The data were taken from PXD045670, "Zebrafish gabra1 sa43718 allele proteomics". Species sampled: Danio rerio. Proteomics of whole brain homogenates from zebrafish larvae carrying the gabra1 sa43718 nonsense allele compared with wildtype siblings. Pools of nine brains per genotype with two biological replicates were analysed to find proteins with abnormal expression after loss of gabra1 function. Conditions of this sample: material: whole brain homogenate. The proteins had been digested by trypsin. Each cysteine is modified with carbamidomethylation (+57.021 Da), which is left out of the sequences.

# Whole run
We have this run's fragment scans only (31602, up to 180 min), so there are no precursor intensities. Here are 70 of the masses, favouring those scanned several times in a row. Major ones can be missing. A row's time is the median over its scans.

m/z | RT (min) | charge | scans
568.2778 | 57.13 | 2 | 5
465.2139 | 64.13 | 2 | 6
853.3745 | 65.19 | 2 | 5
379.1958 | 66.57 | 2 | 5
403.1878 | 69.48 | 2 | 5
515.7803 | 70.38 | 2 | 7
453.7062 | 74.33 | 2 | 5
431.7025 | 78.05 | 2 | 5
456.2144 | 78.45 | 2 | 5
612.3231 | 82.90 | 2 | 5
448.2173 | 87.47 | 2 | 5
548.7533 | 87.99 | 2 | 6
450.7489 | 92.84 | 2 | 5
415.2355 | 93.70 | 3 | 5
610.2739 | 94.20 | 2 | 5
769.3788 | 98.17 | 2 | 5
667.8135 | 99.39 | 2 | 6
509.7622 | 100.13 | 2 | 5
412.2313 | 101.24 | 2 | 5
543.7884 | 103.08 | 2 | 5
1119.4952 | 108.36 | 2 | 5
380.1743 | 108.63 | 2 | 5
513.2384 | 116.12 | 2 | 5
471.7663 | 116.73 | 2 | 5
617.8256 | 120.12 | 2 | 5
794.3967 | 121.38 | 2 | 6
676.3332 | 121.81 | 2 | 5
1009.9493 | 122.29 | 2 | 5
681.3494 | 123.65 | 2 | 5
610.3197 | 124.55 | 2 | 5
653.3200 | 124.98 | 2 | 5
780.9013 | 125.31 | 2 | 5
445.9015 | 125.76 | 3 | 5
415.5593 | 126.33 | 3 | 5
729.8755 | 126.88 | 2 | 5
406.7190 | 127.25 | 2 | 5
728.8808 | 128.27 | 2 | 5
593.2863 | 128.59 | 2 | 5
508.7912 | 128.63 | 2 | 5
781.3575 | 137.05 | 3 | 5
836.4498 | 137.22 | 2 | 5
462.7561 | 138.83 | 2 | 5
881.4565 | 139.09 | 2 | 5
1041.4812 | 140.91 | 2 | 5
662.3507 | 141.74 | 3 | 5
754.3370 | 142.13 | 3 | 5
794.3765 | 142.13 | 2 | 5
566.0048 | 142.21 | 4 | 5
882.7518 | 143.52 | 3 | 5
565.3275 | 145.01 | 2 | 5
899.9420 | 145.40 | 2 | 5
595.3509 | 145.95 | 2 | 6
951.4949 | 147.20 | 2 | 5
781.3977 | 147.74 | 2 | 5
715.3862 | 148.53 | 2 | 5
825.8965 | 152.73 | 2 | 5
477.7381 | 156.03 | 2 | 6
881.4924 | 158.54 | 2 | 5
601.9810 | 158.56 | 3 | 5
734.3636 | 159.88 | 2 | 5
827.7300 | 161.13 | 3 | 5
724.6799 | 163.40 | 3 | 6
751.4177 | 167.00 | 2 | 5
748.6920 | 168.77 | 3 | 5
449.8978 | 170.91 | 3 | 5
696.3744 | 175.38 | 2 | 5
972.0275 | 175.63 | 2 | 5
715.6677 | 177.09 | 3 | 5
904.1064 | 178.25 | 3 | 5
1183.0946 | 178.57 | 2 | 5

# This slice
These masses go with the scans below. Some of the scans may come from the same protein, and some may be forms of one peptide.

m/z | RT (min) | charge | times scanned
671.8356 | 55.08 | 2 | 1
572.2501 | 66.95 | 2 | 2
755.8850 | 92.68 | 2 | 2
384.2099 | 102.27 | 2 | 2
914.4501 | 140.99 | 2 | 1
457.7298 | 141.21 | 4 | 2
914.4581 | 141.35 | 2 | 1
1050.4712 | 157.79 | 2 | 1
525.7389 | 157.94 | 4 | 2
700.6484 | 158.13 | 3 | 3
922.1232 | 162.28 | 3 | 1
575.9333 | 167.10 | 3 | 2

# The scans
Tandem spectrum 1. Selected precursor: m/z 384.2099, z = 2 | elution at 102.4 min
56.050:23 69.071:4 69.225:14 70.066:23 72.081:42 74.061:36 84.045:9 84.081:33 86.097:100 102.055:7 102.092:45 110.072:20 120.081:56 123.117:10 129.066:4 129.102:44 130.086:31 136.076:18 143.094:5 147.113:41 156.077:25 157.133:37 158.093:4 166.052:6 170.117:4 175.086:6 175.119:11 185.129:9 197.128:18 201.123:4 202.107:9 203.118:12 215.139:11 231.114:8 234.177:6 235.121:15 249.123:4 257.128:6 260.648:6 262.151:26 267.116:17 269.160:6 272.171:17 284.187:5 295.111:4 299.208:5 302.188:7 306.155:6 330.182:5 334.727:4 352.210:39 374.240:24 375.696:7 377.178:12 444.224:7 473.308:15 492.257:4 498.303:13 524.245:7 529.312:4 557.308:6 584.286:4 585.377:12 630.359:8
Labelled peaks: {"147.113": "y1+ +K", "374.240": "y4+ +GGI", "473.308": "y5+ +V", "295.111": "b2+ +M[Oxidation]F", "129.102": "y1-H2O+", "130.086": "y1-NH3+", "299.208": "y3-H2O+", "231.114": "b2-CH4SO+", "330.182": "b3-CH4SO+", "444.224": "b5-CH4SO+", "557.308": "b6-CH4SO+", "267.116": "a2+", "352.210": "parent-CH4SO++", "375.696": "parent-NH3++", "72.081": "immonium V", "84.081": "immonium K-NH3", "86.097": "immonium L/I", "120.081": "immonium F"}
Putative peptide: M[Oxidation]FVGGIK
Conf.: 98%

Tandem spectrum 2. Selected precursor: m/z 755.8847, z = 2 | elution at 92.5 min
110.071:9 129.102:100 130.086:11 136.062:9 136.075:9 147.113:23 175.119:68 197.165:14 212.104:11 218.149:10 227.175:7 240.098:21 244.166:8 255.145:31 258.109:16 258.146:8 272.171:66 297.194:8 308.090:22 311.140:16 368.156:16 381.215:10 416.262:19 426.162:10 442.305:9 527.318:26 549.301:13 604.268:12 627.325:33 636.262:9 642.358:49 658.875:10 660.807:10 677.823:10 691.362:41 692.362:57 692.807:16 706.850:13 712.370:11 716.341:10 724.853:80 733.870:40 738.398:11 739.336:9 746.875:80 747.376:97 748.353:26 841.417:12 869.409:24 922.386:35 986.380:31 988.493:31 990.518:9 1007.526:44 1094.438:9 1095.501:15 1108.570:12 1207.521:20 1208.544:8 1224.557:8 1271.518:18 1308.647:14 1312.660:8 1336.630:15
Labelled peaks: {"175.119": "y1+ +R", "416.262": "y3+ +QL", "642.358": "y5+ +PE", "627.325": "y10++", "691.362": "y11++ +Q", "258.109": "b2+ +EQ", "869.409": "b7+", "1095.501": "b9+ +PE", "1336.630": "b11+ +QL", "1007.526": "y8-NH3+", "1108.570": "y9-NH3+", "240.098": "b2-H2O+", "368.156": "b3-H2O+", "841.417": "a7+", "1308.647": "a11+", "746.875": "parent-H2O++", "747.376": "parent-NH3++"}
Putative peptide: EQQTPREPEQLR
Conf.: 90%

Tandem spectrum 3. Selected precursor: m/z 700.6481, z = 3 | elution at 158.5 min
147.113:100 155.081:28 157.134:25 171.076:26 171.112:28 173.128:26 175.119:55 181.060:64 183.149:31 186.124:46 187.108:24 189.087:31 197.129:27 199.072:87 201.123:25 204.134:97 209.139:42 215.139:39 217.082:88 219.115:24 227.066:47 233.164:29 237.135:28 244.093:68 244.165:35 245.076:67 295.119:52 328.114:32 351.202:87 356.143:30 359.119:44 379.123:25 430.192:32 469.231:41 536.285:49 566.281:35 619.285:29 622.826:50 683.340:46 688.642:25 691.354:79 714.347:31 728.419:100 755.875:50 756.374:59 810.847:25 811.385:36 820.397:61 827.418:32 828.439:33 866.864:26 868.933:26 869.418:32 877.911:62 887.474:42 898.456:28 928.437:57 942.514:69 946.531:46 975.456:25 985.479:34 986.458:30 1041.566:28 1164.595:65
Labelled peaks: {"147.113": "y1+ +K", "204.134": "y2+ +G", "351.202": "y3+ +F", "536.285": "y5+ +GQ", "975.456": "y8+ +EYF", "566.281": "y9++ +R", "622.826": "y10++ +L", "691.354": "y11++ +H", "755.875": "y12++ +E", "820.397": "y13++ +E", "877.911": "y14++ +D", "928.437": "y15++ +T", "245.076": "b2+ +ED", "186.124": "y2-H2O+", "187.108": "y2-NH3+", "811.385": "y13-H2O++", "227.066": "b2-H2O+", "328.114": "b3-H2O+", "866.864": "b14-NH3++", "217.082": "a2+", "756.374": "y12++ isotope"}
Putative peptide: EDTDEEHLREYFGQFGK
Conf.: 99%

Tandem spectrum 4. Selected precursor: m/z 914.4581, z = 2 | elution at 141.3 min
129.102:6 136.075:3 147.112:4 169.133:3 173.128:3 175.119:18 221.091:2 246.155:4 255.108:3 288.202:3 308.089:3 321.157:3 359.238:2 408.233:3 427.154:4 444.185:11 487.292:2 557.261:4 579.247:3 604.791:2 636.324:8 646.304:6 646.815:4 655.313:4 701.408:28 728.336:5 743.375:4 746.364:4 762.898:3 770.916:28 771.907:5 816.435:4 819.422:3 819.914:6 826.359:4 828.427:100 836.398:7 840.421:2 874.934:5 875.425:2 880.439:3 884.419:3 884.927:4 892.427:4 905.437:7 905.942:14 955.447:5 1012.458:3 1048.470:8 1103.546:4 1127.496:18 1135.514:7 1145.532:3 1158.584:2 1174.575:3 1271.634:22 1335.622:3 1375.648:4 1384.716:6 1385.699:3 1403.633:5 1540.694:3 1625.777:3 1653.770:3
Labelled peaks: {"175.119": "y1+ +R", "288.202": "y2+ +I", "701.408": "y5+ +YIH", "816.435": "y6+ +D", "1103.546": "y9+ +GTE", "1174.575": "y10+ +A", "1271.634": "y11+ +P", "636.324": "y11++", "1384.716": "y12+ +L", "770.916": "y13++ +R", "828.427": "y14++ +D", "444.185": "b4+", "557.261": "b5+ +L", "1012.458": "b10+", "1127.496": "b11+ +D", "1403.633": "b13+ +YI", "1540.694": "b14+ +H", "1653.770": "b15+ +I", "408.233": "y3-NH3+", "819.422": "y14-H2O++", "819.914": "y14-NH3++", "427.154": "b4-NH3+", "1375.648": "a13+", "1625.777": "a15+", "905.437": "parent-H2O++", "905.942": "parent-NH3++", "136.075": "immonium Y"}
Putative peptide: GDDRLPAGTEDYIHIR
Conf.: 90%

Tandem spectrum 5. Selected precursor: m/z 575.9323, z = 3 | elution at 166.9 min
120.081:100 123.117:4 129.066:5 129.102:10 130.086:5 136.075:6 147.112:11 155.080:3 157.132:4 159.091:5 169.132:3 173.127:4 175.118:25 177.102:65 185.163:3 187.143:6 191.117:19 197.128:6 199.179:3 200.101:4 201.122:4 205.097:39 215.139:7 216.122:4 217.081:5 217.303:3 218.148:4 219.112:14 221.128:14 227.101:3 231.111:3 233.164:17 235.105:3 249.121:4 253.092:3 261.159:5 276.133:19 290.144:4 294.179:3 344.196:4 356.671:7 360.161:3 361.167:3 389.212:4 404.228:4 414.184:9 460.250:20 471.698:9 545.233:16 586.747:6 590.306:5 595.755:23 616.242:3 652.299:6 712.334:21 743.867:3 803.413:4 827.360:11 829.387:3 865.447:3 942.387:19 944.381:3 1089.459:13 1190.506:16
Labelled peaks: {"175.118": "y1+ +R", "290.144": "y2+ +D", "389.212": "y3+ +V", "460.250": "y4+ +A", "712.334": "y6+ +HD", "356.671": "y6++", "827.360": "y7+ +D", "414.184": "y7++", "942.387": "y8+ +D", "471.698": "y8++", "1089.459": "y9+ +F", "545.233": "y9++", "1190.506": "y10+ +T", "595.755": "y10++", "652.299": "y11++ +I", "205.097": "b2+ +GF", "276.133": "b3+ +A", "586.747": "y10-H2O++", "177.102": "a2+", "187.143": "int(IT-CO)", "191.117": "int(FA-CO)", "197.128": "int(IT-H2O)", "215.139": "int(IT)", "219.112": "int(FA)", "221.128": "int(TF-CO)", "231.111": "int(TF-H2O)", "233.164": "int(FI-CO)", "249.121": "int(TF)", "253.092": "int(DH)", "261.159": "int(FI)", "120.081": "immonium F"}
Putative peptide: GFAFITFDDHDAVDR
Conf.: 99%
Another precursor seems to contribute: AGAFNVWWAK [z=2] - b2+ 129.066, y1+ 147.112, b3+ 200.101, y2+ 218.148, y3+ 404.228, y4+ 590.306, y6+ 803.413

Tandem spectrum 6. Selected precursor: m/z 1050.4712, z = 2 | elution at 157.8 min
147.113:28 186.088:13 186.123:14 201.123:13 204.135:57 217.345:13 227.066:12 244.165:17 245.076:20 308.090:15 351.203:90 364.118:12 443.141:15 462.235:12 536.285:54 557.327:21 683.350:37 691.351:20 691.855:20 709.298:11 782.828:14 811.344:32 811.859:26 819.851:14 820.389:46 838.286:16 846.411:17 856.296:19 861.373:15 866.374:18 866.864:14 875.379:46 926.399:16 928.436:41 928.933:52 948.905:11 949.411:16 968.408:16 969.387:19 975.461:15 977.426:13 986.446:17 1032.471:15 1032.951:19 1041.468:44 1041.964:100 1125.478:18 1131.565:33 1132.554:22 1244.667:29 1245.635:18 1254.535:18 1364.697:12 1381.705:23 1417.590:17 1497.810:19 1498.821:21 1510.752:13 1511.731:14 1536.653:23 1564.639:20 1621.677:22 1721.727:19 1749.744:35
Same neutral mass as scan 3, in a different charge state. The peaks in common include that scan's y1+, y2+, y3+, y5+, y8+, y11++, y13++ and y15++.
Labelled peaks: {"147.113": "y1+ +K", "204.135": "y2+ +G", "351.203": "y3+ +F", "536.285": "y5+ +GQ", "683.350": "y6+ +F", "846.411": "y7+ +Y", "975.461": "y8+ +E", "1131.565": "y9+ +R", "1244.667": "y10+ +L", "1381.705": "y11+ +H", "691.351": "y11++", "1510.752": "y12+ +E", "820.389": "y13++ +E", "928.436": "y15++ +TD", "245.076": "b2+ +ED", "856.296": "b7+", "969.387": "b8+ +L", "1125.478": "b9+ +R", "1254.535": "b10+ +E", "1417.590": "b11+ +Y", "709.298": "b11++", "1564.639": "b12+ +F", "782.828": "b12++", "1621.677": "b13+ +G", "811.344": "b13++", "1749.744": "b14+ +Q", "875.379": "b14++", "948.905": "b15++ +F", "977.426": "b16++ +G", "186.123": "y2-H2O+", "462.235": "y4-NH3+", "1364.697": "y11-NH3+", "227.066": "b2-H2O+", "443.141": "b4-H2O+", "838.286": "b7-H2O+", "866.374": "b14-H2O++", "866.864": "b14-NH3++", "968.408": "b16-H2O++", "1041.468": "parent-H2O++", "1041.964": "parent-NH3++", "186.088": "int(GQ)", "691.855": "y11++ isotope", "928.933": "y15++ isotope", "949.411": "b15++ isotope"}
Putative peptide: EDTDEEHLREYFGQFGK
Conf.: 99%

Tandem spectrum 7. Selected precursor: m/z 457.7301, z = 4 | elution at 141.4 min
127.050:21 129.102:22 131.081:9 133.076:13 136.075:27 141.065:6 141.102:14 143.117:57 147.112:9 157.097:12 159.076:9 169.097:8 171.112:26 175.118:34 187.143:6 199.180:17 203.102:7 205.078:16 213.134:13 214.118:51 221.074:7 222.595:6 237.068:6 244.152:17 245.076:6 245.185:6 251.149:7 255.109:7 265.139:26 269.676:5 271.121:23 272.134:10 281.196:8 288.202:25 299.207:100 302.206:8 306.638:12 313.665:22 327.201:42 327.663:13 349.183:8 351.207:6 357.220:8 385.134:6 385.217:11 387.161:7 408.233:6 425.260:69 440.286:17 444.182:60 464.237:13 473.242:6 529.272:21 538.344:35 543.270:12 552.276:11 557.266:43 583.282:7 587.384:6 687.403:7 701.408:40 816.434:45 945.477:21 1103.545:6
Same neutral mass as scan 4, in a different charge state and at about the same time. Shared peaks include scan 4's b4+, b5+, y1+, y2+, y5+, y6+ and y9+.
Labelled peaks: {"175.118": "y1+ +R", "288.202": "y2+ +I", "425.260": "y3+ +H", "213.134": "y3++", "538.344": "y4+ +I", "269.676": "y4++", "701.408": "y5+ +Y", "351.207": "y5++", "816.434": "y6+ +D", "945.477": "y7+ +E", "473.242": "y7++", "1103.545": "y9+ +GT", "552.276": "y9++", "444.182": "b4+", "222.595": "b4++", "557.266": "b5+ +L", "327.663": "b6++ +P", "408.233": "y3-NH3+", "464.237": "y7-H2O++", "543.270": "y9-H2O++", "529.272": "a5+", "131.081": "int(GT-CO)", "141.065": "int(GT-H2O)", "141.102": "int(PA-CO)", "159.076": "int(GT)", "169.097": "int(PA)", "245.076": "int(ED)", "251.149": "int(IH)", "272.134": "int(DR)", "385.217": "int(DRL)", "387.161": "int(DDR)", "136.075": "immonium Y"}
Putative peptide: GDDRLPAGTEDYIHIR
Conf.: 99%

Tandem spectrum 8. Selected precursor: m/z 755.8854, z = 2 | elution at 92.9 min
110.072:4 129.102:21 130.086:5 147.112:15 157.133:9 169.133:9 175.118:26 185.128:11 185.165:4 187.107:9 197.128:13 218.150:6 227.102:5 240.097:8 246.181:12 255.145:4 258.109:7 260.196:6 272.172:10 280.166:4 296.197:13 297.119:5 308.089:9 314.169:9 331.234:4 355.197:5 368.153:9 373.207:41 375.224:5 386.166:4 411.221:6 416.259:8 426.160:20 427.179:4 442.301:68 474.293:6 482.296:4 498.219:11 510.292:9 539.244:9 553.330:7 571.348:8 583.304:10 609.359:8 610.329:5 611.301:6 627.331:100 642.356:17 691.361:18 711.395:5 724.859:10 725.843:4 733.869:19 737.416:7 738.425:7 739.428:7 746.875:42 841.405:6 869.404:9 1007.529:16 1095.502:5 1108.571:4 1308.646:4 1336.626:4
The same precursor as scan 2 and at about the same time. Recurring here: scan 2's b2+, b7+, b9+, y1+, y3+, y5+, y10++ and y11++.
Labelled peaks: {"175.118": "y1+ +R", "416.259": "y3+ +QL", "642.356": "y5+ +PE", "627.331": "y10++", "691.361": "y11++ +Q", "258.109": "b2+ +EQ", "386.166": "b3+ +Q", "869.404": "b7+", "1095.502": "b9+ +PE", "1007.529": "y8-NH3+", "1108.571": "y9-NH3+", "240.097": "b2-H2O+", "368.153": "b3-H2O+", "539.244": "b9-H2O++", "746.875": "parent-H2O++"}
Putative peptide: EQQTPREPEQLR
Conf.: 99%

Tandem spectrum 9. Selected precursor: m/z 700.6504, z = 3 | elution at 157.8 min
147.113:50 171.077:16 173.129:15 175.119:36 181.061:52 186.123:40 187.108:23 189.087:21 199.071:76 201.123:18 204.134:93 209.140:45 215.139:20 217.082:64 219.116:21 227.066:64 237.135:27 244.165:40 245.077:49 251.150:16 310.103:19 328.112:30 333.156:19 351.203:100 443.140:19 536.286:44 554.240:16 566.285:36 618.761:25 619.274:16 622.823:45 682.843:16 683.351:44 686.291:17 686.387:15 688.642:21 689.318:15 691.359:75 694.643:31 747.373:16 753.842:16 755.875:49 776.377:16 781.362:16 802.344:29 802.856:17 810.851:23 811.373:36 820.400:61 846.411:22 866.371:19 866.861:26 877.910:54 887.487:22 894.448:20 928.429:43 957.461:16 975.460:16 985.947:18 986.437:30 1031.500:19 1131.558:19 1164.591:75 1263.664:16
Same neutral mass as scan 6, at another charge and at about the same time. Shared peaks include that scan's y5+, y6+, y7+, y8+, y9+, y11++, y13++ and y15++.
Labelled peaks: {"147.113": "y1+ +K", "204.134": "y2+ +G", "351.203": "y3+ +F", "536.286": "y5+ +GQ", "683.351": "y6+ +F", "846.411": "y7+ +Y", "975.460": "y8+ +E", "1131.558": "y9+ +R", "566.285": "y9++", "622.823": "y10++ +L", "691.359": "y11++ +H", "755.875": "y12++ +E", "820.400": "y13++ +E", "877.910": "y14++ +D", "928.429": "y15++ +T", "985.947": "y16++ +D", "245.077": "b2+ +ED", "186.123": "y2-H2O+", "187.108": "y2-NH3+", "682.843": "y11-NH3++", "227.066": "b2-H2O+", "328.112": "b3-H2O+", "443.140": "b4-H2O+", "554.240": "b9-H2O++", "618.761": "b10-H2O++", "802.344": "b13-H2O++", "866.371": "b14-H2O++", "866.861": "b14-NH3++", "217.082": "a2+", "694.643": "parent-H2O+++", "251.150": "int(HL)", "333.156": "int(FGQ)"}
Putative peptide: EDTDEEHLREYFGQFGK
Conf.: 99%

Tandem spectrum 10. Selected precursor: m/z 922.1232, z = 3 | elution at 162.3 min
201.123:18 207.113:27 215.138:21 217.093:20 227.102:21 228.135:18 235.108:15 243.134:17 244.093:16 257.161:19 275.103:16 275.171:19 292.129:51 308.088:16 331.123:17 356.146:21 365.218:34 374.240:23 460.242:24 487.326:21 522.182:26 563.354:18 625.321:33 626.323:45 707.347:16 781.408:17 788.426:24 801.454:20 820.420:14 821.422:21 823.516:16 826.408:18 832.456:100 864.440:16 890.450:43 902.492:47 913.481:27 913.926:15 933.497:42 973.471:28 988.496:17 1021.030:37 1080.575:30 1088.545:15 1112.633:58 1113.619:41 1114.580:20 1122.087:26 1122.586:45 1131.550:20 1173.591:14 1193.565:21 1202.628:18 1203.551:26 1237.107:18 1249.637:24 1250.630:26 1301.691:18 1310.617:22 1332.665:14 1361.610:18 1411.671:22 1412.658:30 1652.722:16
Labelled peaks: {"275.171": "y2+ +QK", "374.240": "y3+ +V", "487.326": "y4+ +I", "801.454": "y7+ +AQD", "902.492": "y8+ +T", "1112.633": "y10+ +PL", "1122.087": "y20++", "1237.107": "y22++ +DD", "292.129": "b2+ +YQ", "522.182": "b4+ +DD", "1652.722": "b14+", "257.161": "y2-H2O+", "275.103": "b2-NH3+", "1361.610": "b11-H2O+", "1122.586": "y20++ isotope"}
Putative peptide: YQDDPESFRQLDGTPLTAQDIVQK
Conf.: 90%

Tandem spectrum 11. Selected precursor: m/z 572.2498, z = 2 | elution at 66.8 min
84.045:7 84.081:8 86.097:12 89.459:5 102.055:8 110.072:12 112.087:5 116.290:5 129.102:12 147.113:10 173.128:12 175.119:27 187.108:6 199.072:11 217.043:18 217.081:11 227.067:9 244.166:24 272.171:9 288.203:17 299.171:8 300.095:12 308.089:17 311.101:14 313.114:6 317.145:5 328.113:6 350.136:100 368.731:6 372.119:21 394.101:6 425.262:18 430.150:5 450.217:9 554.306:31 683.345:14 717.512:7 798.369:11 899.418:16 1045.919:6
Compared with scan 6, the neutral mass is about 956.44 Da lighter. Shifted by that mass, divided by the ion's charge: scan 6's y9+ to 175.119 (y1+ here), y11+ to 425.262 (y3+ here), y12+ to 554.306 (y4+ here), y15++ to 450.217 (y7++ here).
Labelled peaks: {"175.119": "y1+ +R", "288.203": "y2+ +L", "425.262": "y3+ +H", "554.306": "y4+ +E", "683.345": "y5+ +E", "798.369": "y6+ +D", "899.418": "y7+ +T", "450.217": "y7++", "227.067": "b2-H2O+", "328.113": "b3-H2O+", "102.055": "a1+", "217.081": "a2+", "84.045": "immonium E-H2O", "86.097": "immonium L/I", "110.072": "immonium H", "112.087": "immonium R-NH3"}
Putative peptide: EDTDEEHLR
Conf.: 99%

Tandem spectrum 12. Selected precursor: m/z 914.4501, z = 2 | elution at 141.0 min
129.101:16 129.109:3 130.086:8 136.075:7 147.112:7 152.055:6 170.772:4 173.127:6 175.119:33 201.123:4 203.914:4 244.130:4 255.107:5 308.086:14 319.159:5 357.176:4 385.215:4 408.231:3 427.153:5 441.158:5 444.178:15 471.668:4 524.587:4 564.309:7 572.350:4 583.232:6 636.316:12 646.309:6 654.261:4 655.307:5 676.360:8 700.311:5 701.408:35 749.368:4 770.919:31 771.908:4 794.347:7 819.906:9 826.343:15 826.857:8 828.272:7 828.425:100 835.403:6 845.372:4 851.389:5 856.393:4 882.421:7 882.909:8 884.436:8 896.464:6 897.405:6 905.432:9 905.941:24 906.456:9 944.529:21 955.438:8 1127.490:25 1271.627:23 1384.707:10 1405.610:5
The same neutral mass as scan 7, in a different charge state and at about the same time. Recurring here: scan 7's b4+, y1+ and y5+.
Labelled peaks: {"175.119": "y1+ +R", "701.408": "y5+", "1271.627": "y11+", "636.316": "y11++", "1384.707": "y12+ +L", "770.919": "y13++ +R", "828.425": "y14++ +D", "444.178": "b4+", "1127.490": "b11+", "408.231": "y3-NH3+", "819.906": "y14-NH3++", "427.153": "b4-NH3+", "905.432": "parent-H2O++", "905.941": "parent-NH3++", "385.215": "int(DRL)", "136.075": "immonium Y"}
Putative peptide: GDDRLPAGTEDYIHIR
Conf.: 90%

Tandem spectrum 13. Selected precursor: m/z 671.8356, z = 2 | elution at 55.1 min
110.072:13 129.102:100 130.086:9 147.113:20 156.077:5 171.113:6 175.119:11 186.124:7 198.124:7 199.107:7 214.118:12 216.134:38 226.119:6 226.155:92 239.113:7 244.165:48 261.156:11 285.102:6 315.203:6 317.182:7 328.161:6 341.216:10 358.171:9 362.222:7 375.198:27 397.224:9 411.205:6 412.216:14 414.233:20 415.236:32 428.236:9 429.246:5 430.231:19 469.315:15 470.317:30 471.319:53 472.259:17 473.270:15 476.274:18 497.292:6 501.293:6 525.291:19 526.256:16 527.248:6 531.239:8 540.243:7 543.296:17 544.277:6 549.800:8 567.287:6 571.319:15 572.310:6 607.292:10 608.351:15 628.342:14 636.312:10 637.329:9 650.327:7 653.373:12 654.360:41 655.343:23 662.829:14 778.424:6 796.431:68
Labelled peaks: {"147.113": "y1+ +K", "571.319": "y5+", "796.431": "y8+ +PGA", "549.800": "y11++ +SSK", "129.102": "y1-H2O+", "130.086": "y1-NH3+", "778.424": "y8-H2O+", "540.243": "b11-H2O++", "662.829": "parent-H2O++", "110.072": "immonium H"}
Putative peptide: EDSSKPGAHSTVK
Conf.: 90%

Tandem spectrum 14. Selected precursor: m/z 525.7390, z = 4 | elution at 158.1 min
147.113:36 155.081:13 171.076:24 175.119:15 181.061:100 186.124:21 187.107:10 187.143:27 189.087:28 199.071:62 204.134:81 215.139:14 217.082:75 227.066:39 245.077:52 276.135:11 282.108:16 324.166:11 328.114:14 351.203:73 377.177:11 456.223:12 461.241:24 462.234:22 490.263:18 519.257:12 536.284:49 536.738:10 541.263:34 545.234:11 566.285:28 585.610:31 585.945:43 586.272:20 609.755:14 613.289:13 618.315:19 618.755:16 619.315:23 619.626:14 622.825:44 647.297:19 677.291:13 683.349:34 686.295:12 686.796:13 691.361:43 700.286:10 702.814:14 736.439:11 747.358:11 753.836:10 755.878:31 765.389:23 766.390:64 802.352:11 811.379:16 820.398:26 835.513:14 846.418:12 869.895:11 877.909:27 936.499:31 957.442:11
Same neutral mass as scan 6, at another charge and at about the same time. Recurring here: that scan's y1+, y2+, y3+, y5+, y6+, y7+, y11++ and y13++.
Labelled peaks: {"147.113": "y1+ +K", "204.134": "y2+ +G", "351.203": "y3+ +F", "536.284": "y5+ +GQ", "683.349": "y6+ +F", "846.418": "y7+ +Y", "566.285": "y9++ +RE", "622.825": "y10++ +L", "691.361": "y11++ +H", "461.241": "y11+++", "755.878": "y12++ +E", "820.398": "y13++ +E", "877.909": "y14++ +D", "585.610": "y14+++", "245.077": "b2+ +ED", "186.124": "y2-H2O+", "187.107": "y2-NH3+", "462.234": "y4-NH3+", "519.257": "y5-NH3+", "957.442": "y8-H2O+", "747.358": "y12-NH3++", "227.066": "b2-H2O+", "328.114": "b3-H2O+", "618.755": "b10-H2O++", "700.286": "b11-H2O++", "217.082": "a2+", "276.135": "int(QF)", "585.945": "y14+++ isotope"}
Putative peptide: EDTDEEHLREYFGQFGK
Conf.: 99%

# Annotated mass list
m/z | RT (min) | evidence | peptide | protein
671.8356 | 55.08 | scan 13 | EDSSKPGAHSTVK | hnrnpa1a
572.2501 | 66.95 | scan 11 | EDTDEEHLR | hnrnpa1a
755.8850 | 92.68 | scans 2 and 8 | EQQTPREPEQLR | hnrnpa1a
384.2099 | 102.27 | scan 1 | M[Oxidation]FVGGIK | hnrnpa1a
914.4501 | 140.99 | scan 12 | GDDRLPAGTEDYIHIR | eif1
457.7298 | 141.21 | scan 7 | GDDRLPAGTEDYIHIR | eif1
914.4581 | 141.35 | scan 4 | GDDRLPAGTEDYIHIR | eif1
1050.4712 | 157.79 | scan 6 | EDTDEEHLREYFGQFGK | hnrnpa1a
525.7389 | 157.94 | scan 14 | EDTDEEHLREYFGQFGK | hnrnpa1a
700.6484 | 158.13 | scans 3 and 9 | EDTDEEHLREYFGQFGK | hnrnpa1a
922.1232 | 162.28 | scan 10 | YQDDPESFRQLDGTPLTAQDIVQK | scg3
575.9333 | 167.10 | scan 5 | GFAFITFDDHDAVDR | hnrnpa1a

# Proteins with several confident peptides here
- Scans 1, 2, 3, 5, 6, 8, 9, 11, 13 and 14: 6 peptides of Heterogeneous nuclear ribonucleoprotein A1a isoform X1 (hnrnpa1a, A0A8M9QHJ0). These scans cover residues 27-38, 117-129, 131-154 and 171-185 of its 417 residues.